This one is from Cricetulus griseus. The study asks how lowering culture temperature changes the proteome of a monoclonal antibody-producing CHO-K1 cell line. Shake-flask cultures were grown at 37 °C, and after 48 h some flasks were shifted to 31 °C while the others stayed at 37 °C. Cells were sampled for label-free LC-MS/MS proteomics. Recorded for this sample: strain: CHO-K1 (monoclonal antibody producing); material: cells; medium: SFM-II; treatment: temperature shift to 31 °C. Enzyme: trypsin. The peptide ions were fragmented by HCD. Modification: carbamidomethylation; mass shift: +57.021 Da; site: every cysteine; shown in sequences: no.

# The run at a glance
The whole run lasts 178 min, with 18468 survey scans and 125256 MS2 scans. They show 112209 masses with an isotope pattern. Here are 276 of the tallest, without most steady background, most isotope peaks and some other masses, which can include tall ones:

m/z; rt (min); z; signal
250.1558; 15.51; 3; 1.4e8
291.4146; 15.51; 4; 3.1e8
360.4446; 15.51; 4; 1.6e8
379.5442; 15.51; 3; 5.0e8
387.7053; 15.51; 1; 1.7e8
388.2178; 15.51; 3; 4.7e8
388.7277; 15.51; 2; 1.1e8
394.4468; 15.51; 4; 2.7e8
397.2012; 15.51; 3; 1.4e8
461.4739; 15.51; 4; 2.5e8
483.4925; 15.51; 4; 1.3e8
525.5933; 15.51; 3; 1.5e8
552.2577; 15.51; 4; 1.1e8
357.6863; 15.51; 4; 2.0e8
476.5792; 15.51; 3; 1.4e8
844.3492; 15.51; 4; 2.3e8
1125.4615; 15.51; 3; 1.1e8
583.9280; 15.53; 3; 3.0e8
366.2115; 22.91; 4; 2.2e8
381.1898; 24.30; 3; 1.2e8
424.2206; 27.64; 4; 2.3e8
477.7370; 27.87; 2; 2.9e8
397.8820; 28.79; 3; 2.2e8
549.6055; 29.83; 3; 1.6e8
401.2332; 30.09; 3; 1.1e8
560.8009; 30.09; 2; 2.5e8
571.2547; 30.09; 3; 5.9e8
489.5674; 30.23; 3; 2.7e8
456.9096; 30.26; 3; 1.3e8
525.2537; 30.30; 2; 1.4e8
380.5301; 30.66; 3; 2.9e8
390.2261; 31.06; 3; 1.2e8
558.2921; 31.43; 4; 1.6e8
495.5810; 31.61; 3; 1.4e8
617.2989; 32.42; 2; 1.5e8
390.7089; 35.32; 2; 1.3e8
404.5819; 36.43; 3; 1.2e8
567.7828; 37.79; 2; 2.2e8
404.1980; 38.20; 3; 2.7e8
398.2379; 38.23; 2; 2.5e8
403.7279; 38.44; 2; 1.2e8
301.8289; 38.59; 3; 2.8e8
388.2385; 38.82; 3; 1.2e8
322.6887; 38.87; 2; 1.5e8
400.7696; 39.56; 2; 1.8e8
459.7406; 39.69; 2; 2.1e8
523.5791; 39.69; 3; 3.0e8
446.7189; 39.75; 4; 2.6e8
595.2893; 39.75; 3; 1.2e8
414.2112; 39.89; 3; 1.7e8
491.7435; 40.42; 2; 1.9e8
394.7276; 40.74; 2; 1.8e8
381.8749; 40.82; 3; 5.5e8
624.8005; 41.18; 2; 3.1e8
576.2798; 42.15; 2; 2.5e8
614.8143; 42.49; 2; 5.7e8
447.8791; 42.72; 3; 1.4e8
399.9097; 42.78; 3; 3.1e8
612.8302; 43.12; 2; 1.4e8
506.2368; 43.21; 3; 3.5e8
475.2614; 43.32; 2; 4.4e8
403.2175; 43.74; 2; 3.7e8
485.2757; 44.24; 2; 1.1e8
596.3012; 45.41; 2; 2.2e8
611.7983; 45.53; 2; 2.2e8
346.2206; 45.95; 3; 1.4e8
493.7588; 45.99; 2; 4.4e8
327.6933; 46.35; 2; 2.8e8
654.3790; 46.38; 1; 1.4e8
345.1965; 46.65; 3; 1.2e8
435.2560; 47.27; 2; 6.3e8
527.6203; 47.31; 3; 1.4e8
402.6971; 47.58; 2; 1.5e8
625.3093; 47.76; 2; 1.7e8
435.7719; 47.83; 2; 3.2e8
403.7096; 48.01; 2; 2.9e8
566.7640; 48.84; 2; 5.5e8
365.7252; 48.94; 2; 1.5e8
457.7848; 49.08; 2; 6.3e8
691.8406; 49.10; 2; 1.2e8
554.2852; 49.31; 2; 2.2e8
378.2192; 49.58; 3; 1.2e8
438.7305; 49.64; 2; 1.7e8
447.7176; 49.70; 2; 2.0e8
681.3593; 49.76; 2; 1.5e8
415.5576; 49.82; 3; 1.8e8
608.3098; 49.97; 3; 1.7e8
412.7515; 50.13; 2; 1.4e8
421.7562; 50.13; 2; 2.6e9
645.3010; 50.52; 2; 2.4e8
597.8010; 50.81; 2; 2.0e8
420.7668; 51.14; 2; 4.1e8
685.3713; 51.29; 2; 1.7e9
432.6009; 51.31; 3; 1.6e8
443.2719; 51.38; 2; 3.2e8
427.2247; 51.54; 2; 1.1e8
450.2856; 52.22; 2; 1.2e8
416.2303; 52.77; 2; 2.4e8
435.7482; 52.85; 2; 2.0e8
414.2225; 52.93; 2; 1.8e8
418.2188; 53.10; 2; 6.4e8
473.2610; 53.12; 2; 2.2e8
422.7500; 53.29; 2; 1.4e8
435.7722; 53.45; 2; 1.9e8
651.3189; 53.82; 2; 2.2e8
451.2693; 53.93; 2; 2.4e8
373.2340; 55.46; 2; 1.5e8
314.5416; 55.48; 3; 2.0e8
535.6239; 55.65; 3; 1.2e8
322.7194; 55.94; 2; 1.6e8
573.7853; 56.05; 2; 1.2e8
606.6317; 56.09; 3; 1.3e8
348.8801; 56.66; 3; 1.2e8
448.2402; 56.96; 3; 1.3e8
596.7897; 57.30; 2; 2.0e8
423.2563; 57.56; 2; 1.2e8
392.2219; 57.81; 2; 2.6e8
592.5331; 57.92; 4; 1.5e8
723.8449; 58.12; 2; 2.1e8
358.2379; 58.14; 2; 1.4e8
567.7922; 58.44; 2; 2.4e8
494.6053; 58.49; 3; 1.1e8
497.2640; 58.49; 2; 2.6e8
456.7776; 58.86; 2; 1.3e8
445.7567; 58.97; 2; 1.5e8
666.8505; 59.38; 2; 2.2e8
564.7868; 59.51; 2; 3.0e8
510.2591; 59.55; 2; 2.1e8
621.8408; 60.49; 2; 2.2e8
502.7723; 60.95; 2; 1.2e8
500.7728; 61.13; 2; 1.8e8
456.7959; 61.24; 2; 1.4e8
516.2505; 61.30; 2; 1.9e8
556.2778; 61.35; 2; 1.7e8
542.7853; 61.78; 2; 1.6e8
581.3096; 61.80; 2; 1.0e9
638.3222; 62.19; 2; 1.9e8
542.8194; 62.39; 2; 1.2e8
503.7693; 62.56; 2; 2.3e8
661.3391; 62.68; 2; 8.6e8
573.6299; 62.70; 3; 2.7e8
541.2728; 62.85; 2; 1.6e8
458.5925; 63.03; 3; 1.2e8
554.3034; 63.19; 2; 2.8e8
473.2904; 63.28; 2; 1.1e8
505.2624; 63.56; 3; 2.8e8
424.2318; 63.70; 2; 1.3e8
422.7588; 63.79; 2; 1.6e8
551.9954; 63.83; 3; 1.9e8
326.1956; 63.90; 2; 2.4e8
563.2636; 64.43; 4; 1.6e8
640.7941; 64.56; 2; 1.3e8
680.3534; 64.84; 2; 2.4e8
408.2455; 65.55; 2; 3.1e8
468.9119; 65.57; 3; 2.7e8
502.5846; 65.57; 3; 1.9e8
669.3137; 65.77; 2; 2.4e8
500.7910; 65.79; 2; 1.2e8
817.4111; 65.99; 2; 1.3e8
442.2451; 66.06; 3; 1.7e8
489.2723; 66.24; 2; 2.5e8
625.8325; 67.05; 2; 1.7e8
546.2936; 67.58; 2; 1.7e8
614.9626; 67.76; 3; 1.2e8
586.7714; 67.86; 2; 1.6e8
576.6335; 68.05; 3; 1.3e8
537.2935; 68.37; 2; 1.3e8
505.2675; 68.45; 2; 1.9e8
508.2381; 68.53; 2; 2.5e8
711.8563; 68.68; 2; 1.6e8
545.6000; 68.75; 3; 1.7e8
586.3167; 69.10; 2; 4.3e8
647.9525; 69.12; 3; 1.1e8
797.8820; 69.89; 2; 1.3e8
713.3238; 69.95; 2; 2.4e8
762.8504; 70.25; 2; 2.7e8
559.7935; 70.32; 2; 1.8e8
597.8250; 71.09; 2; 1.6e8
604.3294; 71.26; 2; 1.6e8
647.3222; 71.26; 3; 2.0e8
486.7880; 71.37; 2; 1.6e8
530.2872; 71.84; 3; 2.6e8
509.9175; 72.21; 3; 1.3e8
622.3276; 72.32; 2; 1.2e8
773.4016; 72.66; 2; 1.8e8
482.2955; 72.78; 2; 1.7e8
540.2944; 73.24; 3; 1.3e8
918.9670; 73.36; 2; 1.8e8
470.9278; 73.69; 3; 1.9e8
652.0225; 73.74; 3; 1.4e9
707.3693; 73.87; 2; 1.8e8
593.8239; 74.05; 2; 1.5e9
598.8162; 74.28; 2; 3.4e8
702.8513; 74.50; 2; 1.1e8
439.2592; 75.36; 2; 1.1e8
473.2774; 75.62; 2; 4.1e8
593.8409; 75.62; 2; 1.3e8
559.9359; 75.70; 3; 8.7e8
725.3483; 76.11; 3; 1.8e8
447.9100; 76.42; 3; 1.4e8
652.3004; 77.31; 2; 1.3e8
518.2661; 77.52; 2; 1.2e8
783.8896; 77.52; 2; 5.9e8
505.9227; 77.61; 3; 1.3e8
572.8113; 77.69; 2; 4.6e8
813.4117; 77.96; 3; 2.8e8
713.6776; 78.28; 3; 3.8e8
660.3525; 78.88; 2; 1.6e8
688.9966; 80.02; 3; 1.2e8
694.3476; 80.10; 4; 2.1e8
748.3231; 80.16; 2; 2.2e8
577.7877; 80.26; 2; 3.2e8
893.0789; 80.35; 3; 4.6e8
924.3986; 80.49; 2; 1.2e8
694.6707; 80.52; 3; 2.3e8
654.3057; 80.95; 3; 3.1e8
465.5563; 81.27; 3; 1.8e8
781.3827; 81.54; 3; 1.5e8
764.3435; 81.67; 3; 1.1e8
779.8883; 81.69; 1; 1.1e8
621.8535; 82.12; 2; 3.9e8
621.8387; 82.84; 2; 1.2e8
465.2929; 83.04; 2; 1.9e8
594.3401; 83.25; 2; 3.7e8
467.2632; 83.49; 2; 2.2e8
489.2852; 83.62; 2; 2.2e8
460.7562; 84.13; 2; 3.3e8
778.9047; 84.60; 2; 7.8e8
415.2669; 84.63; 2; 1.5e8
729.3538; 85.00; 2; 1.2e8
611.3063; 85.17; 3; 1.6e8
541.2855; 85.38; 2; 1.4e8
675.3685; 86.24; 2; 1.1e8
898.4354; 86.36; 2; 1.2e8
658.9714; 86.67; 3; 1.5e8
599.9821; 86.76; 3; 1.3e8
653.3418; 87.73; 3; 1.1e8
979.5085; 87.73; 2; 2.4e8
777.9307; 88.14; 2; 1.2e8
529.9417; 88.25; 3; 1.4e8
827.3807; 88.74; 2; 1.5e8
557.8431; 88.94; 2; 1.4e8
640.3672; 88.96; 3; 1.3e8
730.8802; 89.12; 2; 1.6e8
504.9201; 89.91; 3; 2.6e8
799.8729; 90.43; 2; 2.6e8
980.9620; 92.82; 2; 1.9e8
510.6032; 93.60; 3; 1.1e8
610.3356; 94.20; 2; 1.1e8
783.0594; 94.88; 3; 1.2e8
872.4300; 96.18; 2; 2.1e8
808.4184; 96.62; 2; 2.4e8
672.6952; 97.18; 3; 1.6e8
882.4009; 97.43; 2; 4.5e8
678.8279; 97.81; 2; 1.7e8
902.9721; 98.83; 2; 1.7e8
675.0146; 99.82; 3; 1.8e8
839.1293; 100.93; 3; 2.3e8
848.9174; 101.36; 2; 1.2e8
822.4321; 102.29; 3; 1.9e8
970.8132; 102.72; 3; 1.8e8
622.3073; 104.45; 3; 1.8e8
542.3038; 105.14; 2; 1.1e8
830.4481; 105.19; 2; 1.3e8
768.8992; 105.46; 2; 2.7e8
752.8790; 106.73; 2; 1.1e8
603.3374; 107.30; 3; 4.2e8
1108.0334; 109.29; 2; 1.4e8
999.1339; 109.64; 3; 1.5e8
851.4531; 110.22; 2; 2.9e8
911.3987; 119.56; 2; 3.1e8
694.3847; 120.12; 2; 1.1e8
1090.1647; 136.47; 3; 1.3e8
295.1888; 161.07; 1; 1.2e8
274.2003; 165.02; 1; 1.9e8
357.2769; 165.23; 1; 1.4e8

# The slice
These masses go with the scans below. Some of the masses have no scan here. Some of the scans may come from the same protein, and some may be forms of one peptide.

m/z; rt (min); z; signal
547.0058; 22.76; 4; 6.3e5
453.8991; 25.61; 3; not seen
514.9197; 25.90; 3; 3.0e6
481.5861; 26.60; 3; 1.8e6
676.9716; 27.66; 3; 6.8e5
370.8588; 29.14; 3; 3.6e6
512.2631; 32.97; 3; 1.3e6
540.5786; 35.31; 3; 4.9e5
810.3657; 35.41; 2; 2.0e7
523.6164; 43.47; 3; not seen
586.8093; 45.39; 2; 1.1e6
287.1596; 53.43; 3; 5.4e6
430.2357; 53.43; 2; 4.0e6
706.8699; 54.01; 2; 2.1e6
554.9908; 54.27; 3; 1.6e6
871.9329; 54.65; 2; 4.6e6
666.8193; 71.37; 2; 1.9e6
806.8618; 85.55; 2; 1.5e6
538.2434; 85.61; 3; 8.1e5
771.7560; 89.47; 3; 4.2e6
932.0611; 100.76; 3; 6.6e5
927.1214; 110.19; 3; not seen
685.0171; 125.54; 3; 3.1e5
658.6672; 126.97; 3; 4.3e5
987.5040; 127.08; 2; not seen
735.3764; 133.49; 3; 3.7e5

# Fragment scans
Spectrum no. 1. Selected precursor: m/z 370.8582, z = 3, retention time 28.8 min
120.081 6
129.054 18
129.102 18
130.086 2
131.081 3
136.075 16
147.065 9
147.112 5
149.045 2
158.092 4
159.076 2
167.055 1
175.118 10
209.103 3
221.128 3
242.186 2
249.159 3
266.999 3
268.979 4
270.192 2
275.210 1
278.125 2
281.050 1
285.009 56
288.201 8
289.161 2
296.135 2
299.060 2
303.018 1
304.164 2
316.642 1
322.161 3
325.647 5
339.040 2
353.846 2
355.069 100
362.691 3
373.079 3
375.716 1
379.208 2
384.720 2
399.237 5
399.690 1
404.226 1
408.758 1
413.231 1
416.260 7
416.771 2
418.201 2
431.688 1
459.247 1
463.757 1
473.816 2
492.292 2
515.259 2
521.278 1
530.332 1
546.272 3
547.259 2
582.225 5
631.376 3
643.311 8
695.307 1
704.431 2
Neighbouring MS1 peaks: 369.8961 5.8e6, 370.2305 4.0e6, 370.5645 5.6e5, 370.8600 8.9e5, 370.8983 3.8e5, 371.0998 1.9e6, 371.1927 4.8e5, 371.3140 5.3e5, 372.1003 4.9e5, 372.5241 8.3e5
Rank 1: no peptide assigned

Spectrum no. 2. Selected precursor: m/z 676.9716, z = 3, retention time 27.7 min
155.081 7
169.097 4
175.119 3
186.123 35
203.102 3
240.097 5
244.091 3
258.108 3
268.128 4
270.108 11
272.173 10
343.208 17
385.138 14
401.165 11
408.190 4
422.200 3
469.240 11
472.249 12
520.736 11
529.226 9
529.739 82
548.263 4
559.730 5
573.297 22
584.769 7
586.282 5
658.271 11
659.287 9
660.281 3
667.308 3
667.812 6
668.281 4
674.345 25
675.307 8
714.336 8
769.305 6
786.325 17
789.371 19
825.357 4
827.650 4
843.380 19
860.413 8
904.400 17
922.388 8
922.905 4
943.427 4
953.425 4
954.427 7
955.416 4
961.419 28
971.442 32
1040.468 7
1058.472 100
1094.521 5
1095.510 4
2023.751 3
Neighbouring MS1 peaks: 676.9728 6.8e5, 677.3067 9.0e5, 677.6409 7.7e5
Rank 1: GKPSTDQEQPGDDTTEAPR
Estimated probability: 0.99
Source protein: Endoplasmic reticulum lectin (H671_1g1553, A0A061IMM8)
Peak assignments: y1+ at 175.119 | y2+ at 272.173 | y3+ at 343.208 | y4+ at 472.249 | y5+ at 573.297 | y6+ at 674.345 | y7+ at 789.371 | y8+ at 904.400 | y9+ at 961.419 | y10+ at 1058.472 | y10++ at 529.739 | y17++ at 922.388 | b2+ at 186.123 | b6+ at 586.282 | b7+ at 714.336 | b8+ at 843.380 | b8++ at 422.200 | b9+ at 971.442 | y10-H2O+ at 1040.468 | y10-H2O++ at 520.736 | y11-H2O++ at 584.769 | b2-NH3+ at 169.097 | b9-H2O+ at 953.425 | PG internal at 155.081 | TT internal at 203.102 | QE-H2O internal at 240.097 | DQ internal at 244.091 | QE internal at 258.108 | PGD internal at 270.108 | PSTD internal at 401.165 | PSTDQ internal at 529.226 | PSTDQE internal at 658.271

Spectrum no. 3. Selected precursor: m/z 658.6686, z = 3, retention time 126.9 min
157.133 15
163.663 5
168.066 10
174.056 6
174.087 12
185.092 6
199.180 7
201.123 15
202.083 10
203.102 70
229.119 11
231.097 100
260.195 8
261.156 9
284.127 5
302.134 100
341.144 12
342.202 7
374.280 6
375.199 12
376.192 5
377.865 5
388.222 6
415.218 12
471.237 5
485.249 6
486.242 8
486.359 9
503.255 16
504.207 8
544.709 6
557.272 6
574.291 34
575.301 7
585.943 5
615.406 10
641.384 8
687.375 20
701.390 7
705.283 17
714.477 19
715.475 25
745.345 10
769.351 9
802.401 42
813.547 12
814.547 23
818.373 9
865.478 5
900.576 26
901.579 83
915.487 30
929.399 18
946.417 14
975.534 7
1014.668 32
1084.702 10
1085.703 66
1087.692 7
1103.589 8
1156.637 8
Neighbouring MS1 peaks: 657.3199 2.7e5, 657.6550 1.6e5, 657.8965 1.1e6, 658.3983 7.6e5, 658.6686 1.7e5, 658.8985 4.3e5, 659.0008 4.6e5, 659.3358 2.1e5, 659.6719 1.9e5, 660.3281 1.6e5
Rank 1: NSPENYLAGLLDLAQNNK
Estimated probability: 0.99
Source protein: Deoxyribonuclease TATDN1 (Tatdn1, A0A9J7GJI1)
Peak assignments: y2+ at 261.156 | y3+ at 375.199 | y4+ at 503.255 | y5+ at 574.291 | y6+ at 687.375 | y7+ at 802.401 | y8+ at 915.487 | y11+ at 1156.637 | b2+ at 202.083 | b6+ at 705.283 | b7+ at 818.373 | b9+ at 946.417 | y4-H2O+ at 485.249 | y5-NH3+ at 557.272 | b9-NH3+ at 929.399 | a2+ at 174.087 | PEN internal at 341.144 | LLD internal at 342.202 | PENY internal at 504.207
Looks chimeric with: TEALSVVELLLK [z=2] - b2+ at 231.097 | y2+ at 260.195 | b3+ at 302.134 | b4+ at 415.218 | y5+ at 615.406 | y6+ at 714.477 | y7+ at 813.547 | y8+ at 900.576 | y10+ at 1084.702

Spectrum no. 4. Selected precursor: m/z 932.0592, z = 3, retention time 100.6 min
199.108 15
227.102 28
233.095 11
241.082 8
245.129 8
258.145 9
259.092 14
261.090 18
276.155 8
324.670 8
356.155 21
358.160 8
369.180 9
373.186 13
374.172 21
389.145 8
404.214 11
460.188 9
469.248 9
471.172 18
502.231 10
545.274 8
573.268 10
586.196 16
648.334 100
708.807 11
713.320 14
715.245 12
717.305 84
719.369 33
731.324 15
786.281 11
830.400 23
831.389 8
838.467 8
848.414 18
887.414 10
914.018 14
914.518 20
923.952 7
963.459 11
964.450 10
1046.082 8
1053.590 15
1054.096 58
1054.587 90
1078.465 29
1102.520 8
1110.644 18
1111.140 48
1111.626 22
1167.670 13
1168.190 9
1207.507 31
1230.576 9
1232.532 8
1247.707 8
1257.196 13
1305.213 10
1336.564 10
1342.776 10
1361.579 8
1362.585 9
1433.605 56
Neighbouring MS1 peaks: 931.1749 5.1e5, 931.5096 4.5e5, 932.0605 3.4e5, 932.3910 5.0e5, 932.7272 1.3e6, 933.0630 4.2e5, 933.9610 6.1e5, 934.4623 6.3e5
Rank 1: EMLLEDVGSEEEPEEDDEAPFQEK
Estimated probability: 0.99
Source protein: Nuclear ubiquitous casein and cyclin-dependent kinase substrate 1 isoform X3 (Nucks1, A0A9J7G189)
Peak assignments: y2+ at 276.155 | y3+ at 404.214 | y5+ at 648.334 | y5++ at 324.670 | y6+ at 719.369 | y7+ at 848.414 | y9+ at 1078.465 | y10+ at 1207.507 | y11+ at 1336.564 | y12+ at 1433.605 | y12++ at 717.305 | b2+ at 261.090 | b3+ at 374.172 | b6+ at 731.324 | b7+ at 830.400 | b8+ at 887.414 | b11+ at 1232.532 | b12+ at 1361.579 | y2-H2O+ at 258.145 | y7-NH3+ at 831.389 | b4-H2O+ at 469.248 | b6-H2O+ at 713.320 | a2+ at 233.095 | EP-CO internal at 199.108 | EP internal at 227.102 | EE-H2O internal at 241.082 | PF internal at 245.129 | EE internal at 259.092 | LED internal at 358.160 | PFQ internal at 373.186 | PEED internal at 471.172 | PFQE internal at 502.231 | PEEDD internal at 586.196 | b12+ iso1 at 1362.585

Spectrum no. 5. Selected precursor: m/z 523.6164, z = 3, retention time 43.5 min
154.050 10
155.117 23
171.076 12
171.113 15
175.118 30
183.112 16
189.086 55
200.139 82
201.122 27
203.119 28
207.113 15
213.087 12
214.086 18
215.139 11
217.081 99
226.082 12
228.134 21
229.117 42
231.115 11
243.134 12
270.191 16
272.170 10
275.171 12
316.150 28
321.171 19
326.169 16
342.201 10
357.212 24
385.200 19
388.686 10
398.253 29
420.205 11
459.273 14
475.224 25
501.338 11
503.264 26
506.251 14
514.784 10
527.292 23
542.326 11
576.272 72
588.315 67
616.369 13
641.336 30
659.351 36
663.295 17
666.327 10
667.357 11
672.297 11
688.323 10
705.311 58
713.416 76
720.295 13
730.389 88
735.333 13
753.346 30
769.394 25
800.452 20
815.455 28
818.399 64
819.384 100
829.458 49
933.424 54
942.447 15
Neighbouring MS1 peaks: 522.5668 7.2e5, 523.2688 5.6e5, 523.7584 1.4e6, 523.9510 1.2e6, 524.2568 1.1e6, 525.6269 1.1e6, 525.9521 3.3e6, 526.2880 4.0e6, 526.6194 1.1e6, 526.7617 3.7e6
Rank 1: RLQENQSPDLLQK
Estimated probability: 0.99
Source protein: Endoplasmic reticulum lectin (H671_1g1553, A0A061IMM8)
Peak assignments: y2+ at 275.171 | y4+ at 501.338 | y5+ at 616.369 | y6+ at 713.416 | y6++ at 357.212 | y7+ at 800.452 | b2+ at 270.191 | b3+ at 398.253 | b4+ at 527.292 | b5+ at 641.336 | b5++ at 321.171 | b6+ at 769.394 | b6++ at 385.200 | b7-NH3++ at 420.205

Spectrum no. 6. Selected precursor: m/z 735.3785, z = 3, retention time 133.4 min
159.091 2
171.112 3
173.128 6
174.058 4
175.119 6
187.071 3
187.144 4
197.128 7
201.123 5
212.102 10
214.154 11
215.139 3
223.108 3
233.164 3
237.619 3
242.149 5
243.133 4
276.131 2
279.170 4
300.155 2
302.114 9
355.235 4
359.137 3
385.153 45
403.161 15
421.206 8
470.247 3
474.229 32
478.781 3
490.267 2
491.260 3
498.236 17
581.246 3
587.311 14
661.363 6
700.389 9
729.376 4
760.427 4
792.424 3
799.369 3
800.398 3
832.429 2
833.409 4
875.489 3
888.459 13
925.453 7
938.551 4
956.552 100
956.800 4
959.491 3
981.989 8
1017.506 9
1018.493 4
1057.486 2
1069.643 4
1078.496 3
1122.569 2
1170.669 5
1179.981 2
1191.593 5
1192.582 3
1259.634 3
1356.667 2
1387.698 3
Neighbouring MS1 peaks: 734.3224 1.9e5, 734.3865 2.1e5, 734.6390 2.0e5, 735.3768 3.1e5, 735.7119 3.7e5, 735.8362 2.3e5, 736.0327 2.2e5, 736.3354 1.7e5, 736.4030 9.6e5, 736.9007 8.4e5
Rank 1: QLLGEFEKELEGMLLPSDR
Estimated probability: 0.99
Source protein: Endoplasmic reticulum lectin (H671_1g1553, A0A061IMM8)
Peak assignments: y1+ at 175.119 | y4+ at 474.229 | y4++ at 237.619 | y5+ at 587.311 | y6+ at 700.389 | y8+ at 888.459 | y9+ at 1017.506 | y11+ at 1259.634 | y12+ at 1387.698 | y14++ at 832.429 | y16++ at 925.453 | y17++ at 981.989 | b2+ at 242.149 | b3+ at 355.235 | b7-NH3+ at 800.398 | b12-NH3+ at 1356.667 | a2+ at 214.154 | prec-H2O+++ at 729.376 | LGE internal at 300.155

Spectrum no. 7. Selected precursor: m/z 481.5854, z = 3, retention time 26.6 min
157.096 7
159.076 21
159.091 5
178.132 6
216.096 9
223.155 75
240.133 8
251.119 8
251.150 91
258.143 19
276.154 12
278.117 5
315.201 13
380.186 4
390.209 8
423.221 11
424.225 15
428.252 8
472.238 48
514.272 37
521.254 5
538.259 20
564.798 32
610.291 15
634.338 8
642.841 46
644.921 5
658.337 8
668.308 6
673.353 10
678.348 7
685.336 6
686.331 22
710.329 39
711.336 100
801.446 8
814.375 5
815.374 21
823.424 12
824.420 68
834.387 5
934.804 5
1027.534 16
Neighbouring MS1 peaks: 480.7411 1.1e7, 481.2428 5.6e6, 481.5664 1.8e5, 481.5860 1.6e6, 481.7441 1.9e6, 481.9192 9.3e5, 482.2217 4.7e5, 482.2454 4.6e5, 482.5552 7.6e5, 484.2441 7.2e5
Rank 1: SAGVTPEKGDVSPAK
Estimated probability: 0.99
Source protein: Endoplasmic reticulum lectin (H671_1g1553, A0A061IMM8)
Peak assignments: y3+ at 315.201 | y5++ at 251.150 | y7+ at 673.353 | y8+ at 801.446 | y10+ at 1027.534 | y10++ at 514.272 | y11++ at 564.798 | y13++ at 642.841 | y14++ at 678.348 | b2+ at 159.076 | b3+ at 216.096 | b11++ at 521.254 | y13-NH3++ at 634.338 | GVT-H2O internal at 240.133 | GVT internal at 258.143
Looks chimeric with: HLTGEFEK [z=2] - y2+ at 276.154 | y3+ at 423.221 | b5+ at 538.259 | y6+ at 710.329 | b7+ at 814.375

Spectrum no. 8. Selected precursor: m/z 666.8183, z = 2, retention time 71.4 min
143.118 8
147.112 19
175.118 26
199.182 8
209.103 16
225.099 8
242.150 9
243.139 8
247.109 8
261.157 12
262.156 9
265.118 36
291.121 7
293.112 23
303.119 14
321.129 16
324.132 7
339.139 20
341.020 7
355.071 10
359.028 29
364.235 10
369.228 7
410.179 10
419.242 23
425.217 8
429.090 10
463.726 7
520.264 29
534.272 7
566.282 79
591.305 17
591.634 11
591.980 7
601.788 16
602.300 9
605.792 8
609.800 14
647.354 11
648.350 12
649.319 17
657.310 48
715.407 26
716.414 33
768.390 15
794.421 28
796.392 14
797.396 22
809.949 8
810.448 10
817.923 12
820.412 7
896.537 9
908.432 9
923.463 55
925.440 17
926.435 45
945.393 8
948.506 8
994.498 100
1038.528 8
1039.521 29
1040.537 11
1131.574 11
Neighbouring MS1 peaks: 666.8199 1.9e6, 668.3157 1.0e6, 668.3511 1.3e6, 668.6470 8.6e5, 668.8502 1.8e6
Rank 1: NSHAEFLDIMR
Estimated probability: 0.99
Source protein: Deoxyribonuclease TATDN1 (Tatdn1, A0A9J7GJI1)
Peak assignments: y1+ at 175.118 | y3+ at 419.242 | y4+ at 534.272 | y5+ at 647.354 | y6+ at 794.421 | y7+ at 923.463 | y8+ at 994.498 | y9++ at 566.282 | y10++ at 609.800 | b3+ at 339.139 | b4+ at 410.179 | b3-H2O+ at 321.129

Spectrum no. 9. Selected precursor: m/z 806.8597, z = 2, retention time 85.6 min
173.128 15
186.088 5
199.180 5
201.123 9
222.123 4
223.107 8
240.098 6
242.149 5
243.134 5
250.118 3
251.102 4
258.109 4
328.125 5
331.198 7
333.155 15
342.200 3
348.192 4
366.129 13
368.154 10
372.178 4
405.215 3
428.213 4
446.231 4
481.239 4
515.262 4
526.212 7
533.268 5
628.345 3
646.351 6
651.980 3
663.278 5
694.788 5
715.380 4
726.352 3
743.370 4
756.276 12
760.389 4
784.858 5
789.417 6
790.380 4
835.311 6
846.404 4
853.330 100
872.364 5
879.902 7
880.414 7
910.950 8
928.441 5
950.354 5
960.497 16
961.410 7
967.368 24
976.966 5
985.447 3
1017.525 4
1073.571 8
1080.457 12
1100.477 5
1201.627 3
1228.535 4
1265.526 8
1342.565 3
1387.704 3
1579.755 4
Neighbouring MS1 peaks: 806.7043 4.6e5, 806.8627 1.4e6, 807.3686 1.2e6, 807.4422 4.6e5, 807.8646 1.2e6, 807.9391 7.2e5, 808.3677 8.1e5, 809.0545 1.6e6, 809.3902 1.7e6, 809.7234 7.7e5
Rank 1: SLFGQLNPPDTDHGD
Estimated probability: 0.99
Source protein: Apoptosis antagonizing transcription factor (Aatf, A0A8C2LHT3)
Peak assignments: y3+ at 328.125 | y7+ at 756.276 | y8+ at 853.330 | y9+ at 967.368 | y10+ at 1080.457 | y12+ at 1265.526 | b2+ at 201.123 | b3+ at 348.192 | b4+ at 405.215 | b5+ at 533.268 | b6+ at 646.351 | b7+ at 760.389 | y8-H2O+ at 835.311 | y9-NH3+ at 950.354 | b5-H2O+ at 515.262 | b6-H2O+ at 628.345 | b7-NH3+ at 743.370 | a2+ at 173.128 | GQ internal at 186.088 | QL internal at 242.149 | FGQ internal at 333.155 | PPDTD internal at 526.212
Looks chimeric with: LLDAQLSTGGIVDPSK [z=2] - y3+ at 331.198 | b3+ at 342.200 | y10+ at 960.497 | y14+ at 1387.704

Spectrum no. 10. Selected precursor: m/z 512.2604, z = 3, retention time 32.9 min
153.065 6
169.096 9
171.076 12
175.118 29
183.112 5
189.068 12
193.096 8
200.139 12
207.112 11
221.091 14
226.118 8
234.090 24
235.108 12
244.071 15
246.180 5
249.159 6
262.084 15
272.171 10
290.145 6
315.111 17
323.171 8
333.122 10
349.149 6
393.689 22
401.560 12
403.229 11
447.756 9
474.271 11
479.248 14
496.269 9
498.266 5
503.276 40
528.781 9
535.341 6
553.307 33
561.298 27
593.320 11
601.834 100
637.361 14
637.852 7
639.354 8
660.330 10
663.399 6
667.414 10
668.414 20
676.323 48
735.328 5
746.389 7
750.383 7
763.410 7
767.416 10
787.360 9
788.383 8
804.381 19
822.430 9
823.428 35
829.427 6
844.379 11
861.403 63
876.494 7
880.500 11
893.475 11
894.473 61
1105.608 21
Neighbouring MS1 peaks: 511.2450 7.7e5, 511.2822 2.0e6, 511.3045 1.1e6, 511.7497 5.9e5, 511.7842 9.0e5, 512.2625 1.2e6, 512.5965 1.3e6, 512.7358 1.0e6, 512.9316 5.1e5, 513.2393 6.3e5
Rank 1: CTAPPQLQQHQVK
Estimated probability: 0.99
Source protein: Cornifin alpha (LOC100760951, A0A8C2LP27)
Peak assignments: y2+ at 246.180 | y5+ at 639.354 | y6+ at 767.416 | y7+ at 880.500 | y9+ at 1105.608 | y9++ at 553.307 | y10++ at 601.834 | y10+++ at 401.560 | b2+ at 262.084 | b3+ at 333.122 | y6-NH3+ at 750.383 | y8-NH3++ at 496.269 | y10-NH3++ at 593.320 | b2-H2O+ at 244.071 | b3-H2O+ at 315.111 | a2+ at 234.090 | PPQ internal at 323.171 | QLQQ internal at 498.266

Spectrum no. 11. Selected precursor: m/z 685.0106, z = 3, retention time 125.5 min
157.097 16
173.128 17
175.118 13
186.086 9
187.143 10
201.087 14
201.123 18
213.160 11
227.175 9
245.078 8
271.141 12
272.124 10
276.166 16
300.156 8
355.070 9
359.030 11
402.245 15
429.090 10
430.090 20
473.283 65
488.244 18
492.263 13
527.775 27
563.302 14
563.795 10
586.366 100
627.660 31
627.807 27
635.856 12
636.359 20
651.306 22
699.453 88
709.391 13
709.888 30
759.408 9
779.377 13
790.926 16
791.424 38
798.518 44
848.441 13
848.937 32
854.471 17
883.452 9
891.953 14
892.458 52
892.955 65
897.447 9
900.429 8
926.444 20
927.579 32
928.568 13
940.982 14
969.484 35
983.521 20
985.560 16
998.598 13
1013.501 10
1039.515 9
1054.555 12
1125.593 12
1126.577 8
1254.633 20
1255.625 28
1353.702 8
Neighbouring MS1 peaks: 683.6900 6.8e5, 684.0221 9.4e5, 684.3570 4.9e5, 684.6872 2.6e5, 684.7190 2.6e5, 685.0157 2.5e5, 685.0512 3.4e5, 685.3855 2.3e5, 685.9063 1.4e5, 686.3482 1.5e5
Rank 1: SLVDLQDELLFQYPDTR isolated at M+1
Estimated probability: 0.90
Source protein: Apoptosis antagonizing transcription factor (Aatf, A0A8C2LHT3)
Peak assignments: y1+ at 175.118 | y2+ at 276.166 | y4+ at 488.244 | y5+ at 651.306 | y7+ at 926.444 | y8+ at 1039.515 | b2+ at 201.123 | b8+ at 900.429 | b9+ at 1013.501 | a2+ at 173.128

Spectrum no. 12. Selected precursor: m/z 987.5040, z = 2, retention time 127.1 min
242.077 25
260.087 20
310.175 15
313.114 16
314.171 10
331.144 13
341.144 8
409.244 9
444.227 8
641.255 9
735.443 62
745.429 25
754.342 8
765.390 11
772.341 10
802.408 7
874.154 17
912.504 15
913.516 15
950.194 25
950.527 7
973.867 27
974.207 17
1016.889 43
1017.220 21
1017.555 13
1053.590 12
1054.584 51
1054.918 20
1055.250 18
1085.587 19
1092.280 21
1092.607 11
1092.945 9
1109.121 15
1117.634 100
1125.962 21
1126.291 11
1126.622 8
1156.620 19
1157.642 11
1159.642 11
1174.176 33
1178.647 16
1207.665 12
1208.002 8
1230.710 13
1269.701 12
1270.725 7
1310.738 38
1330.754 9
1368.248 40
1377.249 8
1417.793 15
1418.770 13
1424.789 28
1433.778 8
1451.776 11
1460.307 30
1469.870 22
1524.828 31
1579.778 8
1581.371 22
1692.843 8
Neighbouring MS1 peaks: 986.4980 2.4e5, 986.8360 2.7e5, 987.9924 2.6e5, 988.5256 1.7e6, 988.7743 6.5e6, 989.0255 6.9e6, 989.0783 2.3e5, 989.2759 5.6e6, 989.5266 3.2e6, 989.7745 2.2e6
Rank 1: NSPENYLAGLLDLAQNNK
Estimated probability: 0.60
Source protein: Deoxyribonuclease TATDN1 (Tatdn1, A0A9J7GJI1), if the peptide is right
Peak assignments: y7+ at 802.408 | y10+ at 1085.587 | y11+ at 1156.620 | y12+ at 1269.701 | y14-NH3++ at 765.390
Looks chimeric with: IGCLLSGGLDSSLVAASLLK [z=2] - b3+ at 331.144 | b4+ at 444.227 | y14+ at 1330.754 | y15+ at 1417.793

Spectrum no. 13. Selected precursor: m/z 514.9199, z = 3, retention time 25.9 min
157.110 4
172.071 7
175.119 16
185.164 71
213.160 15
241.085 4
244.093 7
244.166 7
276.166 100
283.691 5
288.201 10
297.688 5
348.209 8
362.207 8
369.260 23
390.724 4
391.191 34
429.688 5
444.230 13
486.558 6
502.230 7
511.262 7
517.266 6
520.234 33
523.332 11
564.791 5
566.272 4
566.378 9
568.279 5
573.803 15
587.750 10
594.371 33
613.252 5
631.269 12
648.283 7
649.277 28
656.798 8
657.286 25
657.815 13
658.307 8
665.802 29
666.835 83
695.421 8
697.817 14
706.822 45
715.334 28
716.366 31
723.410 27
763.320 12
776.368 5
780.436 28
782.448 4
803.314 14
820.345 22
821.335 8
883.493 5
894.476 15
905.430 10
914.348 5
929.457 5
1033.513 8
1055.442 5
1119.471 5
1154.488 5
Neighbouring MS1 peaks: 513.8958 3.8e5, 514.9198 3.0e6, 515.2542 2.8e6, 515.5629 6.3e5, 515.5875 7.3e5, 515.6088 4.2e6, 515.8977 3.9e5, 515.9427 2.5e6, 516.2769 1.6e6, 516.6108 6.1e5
Rank 1: IVRPGAEGNEEDTR
Estimated probability: 0.99
Source protein: Endoplasmic reticulum lectin (H671_1g1553, A0A061IMM8)
Peak assignments: y1+ at 175.119 | y2+ at 276.166 | y3+ at 391.191 | y4+ at 520.234 | y5+ at 649.277 | y6+ at 763.320 | y7+ at 820.345 | y11++ at 587.750 | y12++ at 665.802 | y13++ at 715.334 | b2+ at 213.160 | b3+ at 369.260 | b5+ at 523.332 | b6+ at 594.371 | b6++ at 297.688 | b7+ at 723.410 | b7++ at 362.207 | b8+ at 780.436 | b8++ at 390.724 | b9+ at 894.476 | y1-H2O+ at 157.110 | y4-H2O+ at 502.230 | y5-H2O+ at 631.269 | y7-NH3+ at 803.314 | y12-H2O++ at 656.798 | y12-NH3++ at 657.286 | y13-NH3++ at 706.822 | b11-NH3++ at 568.279 | a2+ at 185.164 | a6+ at 566.378 | a7+ at 695.421 | GN internal at 172.071 | NE internal at 244.093

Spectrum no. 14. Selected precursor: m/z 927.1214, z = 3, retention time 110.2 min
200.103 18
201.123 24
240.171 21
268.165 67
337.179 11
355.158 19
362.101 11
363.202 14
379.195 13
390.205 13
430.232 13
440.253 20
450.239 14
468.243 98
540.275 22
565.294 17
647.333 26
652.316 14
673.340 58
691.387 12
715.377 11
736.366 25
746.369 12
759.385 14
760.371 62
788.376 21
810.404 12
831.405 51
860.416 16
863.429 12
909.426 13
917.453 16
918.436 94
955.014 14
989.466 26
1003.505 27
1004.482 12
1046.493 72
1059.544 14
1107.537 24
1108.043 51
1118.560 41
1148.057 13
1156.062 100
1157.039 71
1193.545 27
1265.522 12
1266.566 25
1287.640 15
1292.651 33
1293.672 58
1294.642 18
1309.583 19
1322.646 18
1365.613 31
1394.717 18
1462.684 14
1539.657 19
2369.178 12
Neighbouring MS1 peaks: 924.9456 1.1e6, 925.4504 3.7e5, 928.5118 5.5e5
Rank 1: AEPGLPPPASGTAGPLGDFGASASPWAGSR isolated at M+1
Estimated probability: 0.90
Source protein: LEM domain-containing protein 2 (Lemd2, A0A9J7EYK2)
Peak assignments: y4+ at 390.205 | y6+ at 673.340 | y7+ at 760.371 | y8+ at 831.405 | y9+ at 918.436 | y10+ at 989.466 | y11+ at 1046.493 | y14+ at 1365.613 | y16++ at 788.376 | y24++ at 1107.537 | y25++ at 1156.062 | b4+ at 355.158 | b5+ at 468.243 | b6+ at 565.294 | b5-H2O+ at 450.239 | PGL internal at 268.165 | PPPA internal at 363.202 | y24++ iso1 at 1108.043

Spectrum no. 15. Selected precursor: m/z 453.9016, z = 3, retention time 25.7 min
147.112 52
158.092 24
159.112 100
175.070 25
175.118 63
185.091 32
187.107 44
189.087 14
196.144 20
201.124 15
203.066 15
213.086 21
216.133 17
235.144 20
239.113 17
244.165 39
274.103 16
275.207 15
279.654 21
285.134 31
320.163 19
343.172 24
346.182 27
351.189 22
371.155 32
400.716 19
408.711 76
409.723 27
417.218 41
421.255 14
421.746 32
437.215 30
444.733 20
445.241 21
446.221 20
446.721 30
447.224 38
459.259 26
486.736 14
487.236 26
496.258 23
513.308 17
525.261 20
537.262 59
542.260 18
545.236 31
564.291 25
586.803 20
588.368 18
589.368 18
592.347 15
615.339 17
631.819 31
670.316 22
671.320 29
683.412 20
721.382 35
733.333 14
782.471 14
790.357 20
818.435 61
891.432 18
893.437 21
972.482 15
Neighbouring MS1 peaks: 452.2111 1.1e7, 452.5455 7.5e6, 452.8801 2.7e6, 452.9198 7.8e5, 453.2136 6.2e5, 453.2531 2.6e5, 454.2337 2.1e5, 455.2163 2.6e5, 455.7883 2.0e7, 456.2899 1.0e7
Rank 1: SVVTGDVHGTTGTK isolated at M+1
Estimated probability: 0.90
Source protein: E3 ubiquitin-protein ligase HERC2 (Herc2, A0A8C2N1Z2)
Peak assignments: y1+ at 147.112 | y6+ at 564.291 | y7++ at 351.189 | y8++ at 400.716 | y10+ at 972.482 | y10++ at 486.736 | y11++ at 537.262 | y12++ at 586.803 | b2+ at 187.107 | a2+ at 159.112 | TGD internal at 274.103 | y10++ iso1 at 487.236

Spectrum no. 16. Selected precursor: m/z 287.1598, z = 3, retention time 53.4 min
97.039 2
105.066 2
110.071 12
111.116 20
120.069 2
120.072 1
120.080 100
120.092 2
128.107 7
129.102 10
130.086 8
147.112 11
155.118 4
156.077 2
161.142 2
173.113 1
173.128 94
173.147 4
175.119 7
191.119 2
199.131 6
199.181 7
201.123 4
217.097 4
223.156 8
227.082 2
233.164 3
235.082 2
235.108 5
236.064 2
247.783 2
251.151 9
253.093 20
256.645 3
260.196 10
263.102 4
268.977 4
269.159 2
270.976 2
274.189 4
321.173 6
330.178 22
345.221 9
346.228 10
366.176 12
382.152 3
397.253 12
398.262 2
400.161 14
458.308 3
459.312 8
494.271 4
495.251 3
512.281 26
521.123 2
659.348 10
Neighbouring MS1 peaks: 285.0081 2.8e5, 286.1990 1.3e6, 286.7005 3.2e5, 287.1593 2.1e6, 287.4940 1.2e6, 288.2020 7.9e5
Rank 1: SIFDHIK
Estimated probability: 0.99
Source protein: Bcl-2-associated transcription factor 1-like isoform X2 (LOC100764824, A0A9J7G3Q4)
Peak assignments: y1+ at 147.112 | y2+ at 260.196 | y3+ at 397.253 | y3++ at 199.131 | y4+ at 512.281 | y4++ at 256.645 | y5+ at 659.348 | y5++ at 330.178 | b2+ at 201.123 | y1-H2O+ at 129.102 | y1-NH3+ at 130.086 | y4-H2O+ at 494.271 | y4-NH3+ at 495.251 | y5-H2O++ at 321.173 | a2+ at 173.128 | HI-CO internal at 223.156 | FD-CO internal at 235.108 | HI internal at 251.151 | DH internal at 253.093 | FD internal at 263.102 | DHI internal at 366.176 | FDH internal at 400.161 | H immonium at 110.071 | F immonium at 120.080

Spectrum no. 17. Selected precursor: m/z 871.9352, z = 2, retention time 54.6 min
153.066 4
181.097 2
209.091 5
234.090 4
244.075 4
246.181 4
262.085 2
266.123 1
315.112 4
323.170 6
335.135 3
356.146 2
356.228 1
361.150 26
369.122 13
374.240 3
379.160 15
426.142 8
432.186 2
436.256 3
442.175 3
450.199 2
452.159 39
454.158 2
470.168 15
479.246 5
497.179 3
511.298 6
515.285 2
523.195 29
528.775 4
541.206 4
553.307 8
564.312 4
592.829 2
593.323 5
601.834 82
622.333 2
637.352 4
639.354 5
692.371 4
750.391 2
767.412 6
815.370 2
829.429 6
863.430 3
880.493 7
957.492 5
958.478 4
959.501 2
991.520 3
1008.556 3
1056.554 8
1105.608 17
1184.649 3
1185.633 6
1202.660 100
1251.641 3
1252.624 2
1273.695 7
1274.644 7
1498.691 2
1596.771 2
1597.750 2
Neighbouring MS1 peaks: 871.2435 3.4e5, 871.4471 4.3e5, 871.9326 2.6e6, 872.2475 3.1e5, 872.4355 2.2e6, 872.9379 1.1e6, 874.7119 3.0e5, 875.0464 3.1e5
Compared with scan 10, this peptide measures about 208.10 Da heavier. Recurring here: that scan's y2+, y5+, y6+, y7+, y9+, y9++ and y10++. Shifted by that mass: scan 10's b2+ to 470.168 (b4+ here), b3+ to 541.206 (b5+ here).
Rank 1: (-17.03)-QPCTAPPQLQQHQVK
Estimated probability: 0.99
Source protein: Cornifin alpha (LOC100760951, A0A8C2LP27)
Peak assignments: y2+ at 246.181 | y3+ at 374.240 | y4+ at 511.298 | y5+ at 639.354 | y6+ at 767.412 | y7+ at 880.493 | y8+ at 1008.556 | y9+ at 1105.608 | y9++ at 553.307 | y10+ at 1202.660 | y10++ at 601.834 | y11+ at 1273.695 | y11++ at 637.352 | b2+ at 209.091 | b3+ at 369.122 | b4+ at 470.168 | b5+ at 541.206 | y3-H2O+ at 356.228 | y5-NH3+ at 622.333 | y6-NH3+ at 750.391 | y8-NH3+ at 991.520 | y10-NH3+ at 1185.633 | y10-NH3++ at 593.323 | b4-H2O+ at 452.159 | b5-H2O+ at 523.195 | a2+ at 181.097 | a4+ at 442.175 | CT-CO internal at 234.090 | CT-H2O internal at 244.075 | CT internal at 262.085 | QH internal at 266.123 | PPQ internal at 323.170 | PPQL internal at 436.256 | PPQLQ internal at 564.312 | PPQLQQ internal at 692.371

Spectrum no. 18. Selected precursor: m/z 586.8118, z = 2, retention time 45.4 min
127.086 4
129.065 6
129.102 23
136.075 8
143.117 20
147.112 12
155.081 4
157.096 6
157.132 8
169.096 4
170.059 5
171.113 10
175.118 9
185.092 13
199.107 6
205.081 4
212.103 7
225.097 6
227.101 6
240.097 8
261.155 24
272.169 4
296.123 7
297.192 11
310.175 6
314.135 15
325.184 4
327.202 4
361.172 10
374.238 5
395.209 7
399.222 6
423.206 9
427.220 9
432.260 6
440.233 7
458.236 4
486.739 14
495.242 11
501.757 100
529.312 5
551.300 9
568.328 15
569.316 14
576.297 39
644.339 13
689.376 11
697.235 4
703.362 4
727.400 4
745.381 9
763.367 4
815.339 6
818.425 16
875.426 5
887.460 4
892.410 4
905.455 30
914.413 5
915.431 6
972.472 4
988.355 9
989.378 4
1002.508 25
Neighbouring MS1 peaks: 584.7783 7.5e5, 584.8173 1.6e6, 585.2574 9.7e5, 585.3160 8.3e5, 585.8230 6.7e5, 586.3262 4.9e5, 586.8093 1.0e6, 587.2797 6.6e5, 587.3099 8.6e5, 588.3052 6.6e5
Rank 1: AVPSELPSASSK
Estimated probability: 0.99
Source protein: Transcription initiation factor IIE subunit beta (Gtf2e2, G3H610)
Peak assignments: y1+ at 147.112 | y6+ at 576.297 | y7+ at 689.376 | y8+ at 818.425 | y9+ at 905.455 | y10+ at 1002.508 | y10++ at 501.757 | b2+ at 171.113 | y1-H2O+ at 129.102 | a2+ at 143.117 | PS-CO internal at 157.096 | PS internal at 185.092 | PSE-H2O internal at 296.123 | PSE internal at 314.135 | PSEL internal at 427.220

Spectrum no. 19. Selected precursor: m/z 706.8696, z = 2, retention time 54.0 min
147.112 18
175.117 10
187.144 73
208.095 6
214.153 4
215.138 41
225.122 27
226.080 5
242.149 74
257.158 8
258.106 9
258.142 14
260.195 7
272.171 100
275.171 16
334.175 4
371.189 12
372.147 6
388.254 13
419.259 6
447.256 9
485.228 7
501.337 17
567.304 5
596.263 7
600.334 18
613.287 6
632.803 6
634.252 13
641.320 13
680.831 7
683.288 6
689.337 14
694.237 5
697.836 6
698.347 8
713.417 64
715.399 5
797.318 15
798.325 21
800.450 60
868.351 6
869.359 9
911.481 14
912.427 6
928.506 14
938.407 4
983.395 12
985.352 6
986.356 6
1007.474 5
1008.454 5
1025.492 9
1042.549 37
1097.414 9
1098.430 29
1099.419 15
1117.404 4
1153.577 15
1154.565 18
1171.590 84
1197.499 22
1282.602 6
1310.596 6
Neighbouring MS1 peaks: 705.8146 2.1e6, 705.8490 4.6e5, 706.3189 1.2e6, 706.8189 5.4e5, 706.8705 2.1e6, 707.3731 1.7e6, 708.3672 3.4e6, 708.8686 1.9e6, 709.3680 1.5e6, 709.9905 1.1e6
Against scan 5, the neutral mass is about 156.10 Da lighter. The peaks in common include that scan's y2+, y4+, y6+ and y7+. Moved by the same mass: scan 5's b3+ to 242.149 (b2+ here), b4+ to 371.189 (b3+ here), b5+ to 485.228 (b4+ here), b6+ to 613.287 (b5+ here).
Rank 1: LQENQSPDLLQK
Estimated probability: 0.99
Source protein: Endoplasmic reticulum lectin (H671_1g1553, A0A061IMM8)
Peak assignments: y1+ at 147.112 | y2+ at 275.171 | y3+ at 388.254 | y4+ at 501.337 | y6+ at 713.417 | y7+ at 800.450 | y8+ at 928.506 | y9+ at 1042.549 | y10+ at 1171.590 | b2+ at 242.149 | b3+ at 371.189 | b4+ at 485.228 | b5+ at 613.287 | b9+ at 1025.492 | y2-H2O+ at 257.158 | y2-NH3+ at 258.142 | y8-NH3+ at 911.481 | y10-H2O+ at 1153.577 | y10-NH3+ at 1154.565 | y11-H2O++ at 641.320 | b2-NH3+ at 225.122 | b5-NH3+ at 596.263 | b9-H2O+ at 1007.474 | b9-NH3+ at 1008.454 | a2+ at 214.153 | QE internal at 258.106 | QEN internal at 372.147

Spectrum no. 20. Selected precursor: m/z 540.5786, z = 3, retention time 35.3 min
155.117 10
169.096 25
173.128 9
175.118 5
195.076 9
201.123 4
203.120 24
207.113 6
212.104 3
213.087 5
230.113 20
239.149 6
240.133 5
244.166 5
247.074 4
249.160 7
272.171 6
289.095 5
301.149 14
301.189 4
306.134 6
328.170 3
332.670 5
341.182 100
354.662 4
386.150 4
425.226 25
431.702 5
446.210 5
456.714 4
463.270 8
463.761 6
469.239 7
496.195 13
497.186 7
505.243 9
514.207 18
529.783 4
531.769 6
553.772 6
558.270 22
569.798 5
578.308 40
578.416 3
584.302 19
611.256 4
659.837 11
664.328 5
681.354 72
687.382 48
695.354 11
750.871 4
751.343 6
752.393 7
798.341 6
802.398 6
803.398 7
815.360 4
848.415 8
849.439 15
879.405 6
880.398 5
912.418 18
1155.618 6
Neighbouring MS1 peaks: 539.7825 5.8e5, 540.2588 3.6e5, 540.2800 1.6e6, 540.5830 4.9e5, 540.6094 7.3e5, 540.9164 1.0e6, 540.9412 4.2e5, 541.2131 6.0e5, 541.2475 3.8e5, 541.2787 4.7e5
Rank 1: QPCQPPPQEPCGPK
Estimated probability: 0.99
Source protein: Cornifin alpha (LOC100760951, A0A8C2LP27)
Peak assignments: y2+ at 244.166 | y3+ at 301.189 | y5+ at 558.270 | y7+ at 815.360 | y8+ at 912.418 | y8++ at 456.714 | y9++ at 505.243 | y10++ at 553.772 | b3+ at 386.150 | b4+ at 514.207 | b5+ at 611.256 | y7-NH3+ at 798.341 | b4-H2O+ at 496.195 | b4-NH3+ at 497.186

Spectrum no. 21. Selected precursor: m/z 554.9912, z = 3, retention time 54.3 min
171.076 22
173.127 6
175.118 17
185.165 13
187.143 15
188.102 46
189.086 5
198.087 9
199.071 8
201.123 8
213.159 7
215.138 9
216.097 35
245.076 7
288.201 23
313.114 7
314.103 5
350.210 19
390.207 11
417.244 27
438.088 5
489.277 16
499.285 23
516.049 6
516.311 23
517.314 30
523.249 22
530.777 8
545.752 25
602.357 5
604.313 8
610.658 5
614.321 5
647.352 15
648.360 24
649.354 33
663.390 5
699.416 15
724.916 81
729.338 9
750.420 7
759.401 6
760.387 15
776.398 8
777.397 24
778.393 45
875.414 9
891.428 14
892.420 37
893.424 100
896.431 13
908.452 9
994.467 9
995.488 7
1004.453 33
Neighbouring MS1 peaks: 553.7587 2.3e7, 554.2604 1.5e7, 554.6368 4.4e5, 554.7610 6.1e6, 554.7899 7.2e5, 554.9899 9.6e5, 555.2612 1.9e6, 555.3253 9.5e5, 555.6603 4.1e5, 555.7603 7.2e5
Rank 1: LTPVRPAAASPIVSGAR
Estimated probability: 0.90
Source protein: [histone H3]-dimethyl-L-lysine(36) demethylase (Kdm2a, A0A8C2QNV8)
Peak assignments: y1+ at 175.118 | y4+ at 390.207 | y5+ at 489.277 | y6+ at 602.357 | y7+ at 699.416 | y7++ at 350.210 | y15++ at 724.916 | b2+ at 215.138 | a2+ at 187.143
Looks chimeric with: NTDEMVELR [z=2] - b2+ at 216.097 | y2+ at 288.201 | y3+ at 417.244 | y4+ at 516.311 | y5+ at 647.352 | y6+ at 776.398

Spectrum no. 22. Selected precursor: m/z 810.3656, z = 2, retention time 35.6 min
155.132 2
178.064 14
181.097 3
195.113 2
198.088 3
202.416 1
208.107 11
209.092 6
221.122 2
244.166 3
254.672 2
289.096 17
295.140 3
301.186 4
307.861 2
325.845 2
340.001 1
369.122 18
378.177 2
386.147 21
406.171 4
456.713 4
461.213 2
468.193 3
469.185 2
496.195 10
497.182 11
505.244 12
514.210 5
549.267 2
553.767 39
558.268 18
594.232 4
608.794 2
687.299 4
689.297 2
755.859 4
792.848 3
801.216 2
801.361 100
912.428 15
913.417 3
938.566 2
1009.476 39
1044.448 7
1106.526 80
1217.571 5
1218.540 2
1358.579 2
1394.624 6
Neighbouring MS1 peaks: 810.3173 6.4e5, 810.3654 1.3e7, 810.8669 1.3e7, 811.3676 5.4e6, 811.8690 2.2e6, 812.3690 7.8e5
Same neutral mass as scan 20, at another charge and at about the same time. The peaks in common include scan 20's b4+, y2+, y3+, y5+, y8+, y8++, y9++ and y10++.
Rank 1: QPCQPPPQEPCGPK
Estimated probability: 0.99
Source protein: Cornifin alpha (LOC100760951, A0A8C2LP27)
Peak assignments: y2+ at 244.166 | y3+ at 301.186 | y4+ at 461.213 | y5+ at 558.268 | y6+ at 687.299 | y8+ at 912.428 | y8++ at 456.713 | y9+ at 1009.476 | y9++ at 505.244 | y10+ at 1106.526 | y10++ at 553.767 | y12+ at 1394.624 | b3+ at 386.147 | b4+ at 514.210 | y11-NH3+ at 1217.571 | y11-H2O++ at 608.794 | y12-NH3++ at 689.297 | b2-H2O+ at 208.107 | b2-NH3+ at 209.092 | b3-NH3+ at 369.122 | b4-H2O+ at 496.195 | b4-NH3+ at 497.182 | b5-NH3+ at 594.232 | b9-H2O+ at 1044.448 | b12-H2O+ at 1358.579 | prec-H2O++ at 801.361 | PP internal at 195.113 | CQ internal at 289.096 | PPPQE internal at 549.267

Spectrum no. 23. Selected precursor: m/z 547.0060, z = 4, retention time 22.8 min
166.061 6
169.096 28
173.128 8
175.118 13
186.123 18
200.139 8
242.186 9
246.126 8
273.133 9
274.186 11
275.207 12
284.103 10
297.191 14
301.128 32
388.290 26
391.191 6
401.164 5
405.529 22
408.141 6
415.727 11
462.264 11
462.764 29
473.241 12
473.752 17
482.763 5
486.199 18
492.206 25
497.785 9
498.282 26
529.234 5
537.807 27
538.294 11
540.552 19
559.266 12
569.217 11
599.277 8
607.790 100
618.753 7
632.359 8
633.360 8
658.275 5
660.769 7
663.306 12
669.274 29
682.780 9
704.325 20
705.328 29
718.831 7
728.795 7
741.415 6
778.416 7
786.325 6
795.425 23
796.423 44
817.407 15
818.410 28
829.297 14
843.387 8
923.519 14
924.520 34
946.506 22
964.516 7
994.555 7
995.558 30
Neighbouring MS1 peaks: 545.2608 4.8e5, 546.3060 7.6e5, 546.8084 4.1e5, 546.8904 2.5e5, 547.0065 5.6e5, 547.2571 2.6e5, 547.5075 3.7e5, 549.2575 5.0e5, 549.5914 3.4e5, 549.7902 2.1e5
Against scan 2, the neutral mass is about 156.10 Da heavier. The peaks in common include scan 2's b2+, b8+ and y1+. Shifted by that mass, divided by the ion's charge: scan 2's y10++ to 607.790 (y11++ here).
Rank 1: GKPSTDQEQPGDDTTEAPRR
Estimated probability: 0.90
Source protein: Endoplasmic reticulum lectin (H671_1g1553, A0A061IMM8)
Peak assignments: y1+ at 175.118 | y7++ at 415.727 | y8++ at 473.241 | y10++ at 559.266 | y11++ at 607.790 | y11+++ at 405.529 | b2+ at 186.123 | b8+ at 843.387 | y11-NH3++ at 599.277 | y12-NH3++ at 663.306 | b2-NH3+ at 169.096 | PSTD internal at 401.164

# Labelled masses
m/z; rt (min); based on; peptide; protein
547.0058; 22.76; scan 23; GKPSTDQEQPGDDTTEAPRR; Endoplasmic reticulum lectin (A0A061IMM8)
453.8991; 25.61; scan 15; SVVTGDVHGTTGTK isolated at M+1; Herc2
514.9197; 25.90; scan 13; IVRPGAEGNEEDTR; Endoplasmic reticulum lectin (A0A061IMM8)
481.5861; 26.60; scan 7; SAGVTPEKGDVSPAK; Endoplasmic reticulum lectin (A0A061IMM8)
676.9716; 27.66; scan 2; GKPSTDQEQPGDDTTEAPR; Endoplasmic reticulum lectin (A0A061IMM8)
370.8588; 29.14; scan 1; unassigned; -
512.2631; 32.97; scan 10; CTAPPQLQQHQVK; Cornifin alpha (A0A8C2LP27)
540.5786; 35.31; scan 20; QPCQPPPQEPCGPK; Cornifin alpha (A0A8C2LP27)
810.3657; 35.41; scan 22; QPCQPPPQEPCGPK; Cornifin alpha (A0A8C2LP27)
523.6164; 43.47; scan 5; RLQENQSPDLLQK; Endoplasmic reticulum lectin (A0A061IMM8)
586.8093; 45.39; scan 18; AVPSELPSASSK; Gtf2e2
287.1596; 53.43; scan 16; SIFDHIK; Bcl-2-associated transcription factor 1-like isoform X2 (A0A9J7G3Q4)
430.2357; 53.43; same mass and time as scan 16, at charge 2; SIFDHIK; Bcl-2-associated transcription factor 1-like isoform X2 (A0A9J7G3Q4)
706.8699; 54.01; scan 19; LQENQSPDLLQK; Endoplasmic reticulum lectin (A0A061IMM8)
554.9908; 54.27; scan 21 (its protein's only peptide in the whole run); LTPVRPAAASPIVSGAR; Kdm2a (rests on one peptide)
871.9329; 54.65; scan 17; (-17.03)-QPCTAPPQLQQHQVK; Cornifin alpha (A0A8C2LP27)
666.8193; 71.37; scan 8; NSHAEFLDIMR; Tatdn1
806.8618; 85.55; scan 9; SLFGQLNPPDTDHGD; Aatf
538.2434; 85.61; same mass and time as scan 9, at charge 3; SLFGQLNPPDTDHGD; Aatf
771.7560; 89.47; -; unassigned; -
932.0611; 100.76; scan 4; EMLLEDVGSEEEPEEDDEAPFQEK; Nucks1
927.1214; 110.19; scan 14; AEPGLPPPASGTAGPLGDFGASASPWAGSR isolated at M+1; Lemd2
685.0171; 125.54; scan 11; SLVDLQDELLFQYPDTR isolated at M+1; Aatf
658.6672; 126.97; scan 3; NSPENYLAGLLDLAQNNK; Tatdn1
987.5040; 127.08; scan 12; NSPENYLAGLLDLAQNNK (uncertain); Tatdn1, if the peptide is right
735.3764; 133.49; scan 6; QLLGEFEKELEGMLLPSDR; Endoplasmic reticulum lectin (A0A061IMM8)

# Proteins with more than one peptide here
- Scans 2, 5, 6, 7, 13, 19 and 23: 7 peptides of Endoplasmic reticulum lectin (H671_1g1553, A0A061IMM8). These scans cover residues 289-303, 378-397, 432-450, 504-516 and 596-609 of its 668 residues.
- Scans 3 and 8: 2 peptides of Deoxyribonuclease TATDN1 (Tatdn1, A0A9J7GJI1). These scans cover residues 87-104 and 152-162 of its 295 residues. Scan 12 may belong here too.
- Scans 9 and 11: 2 peptides of Apoptosis antagonizing transcription factor (Aatf, A0A8C2LHT3). These scans cover residues 296-312 and 553-567 of its 567 residues.
- Scans 10, 17, 20 and 22: 3 peptides of Cornifin alpha (LOC100760951, A0A8C2LP27). These scans cover residues 8-36 of its 129 residues.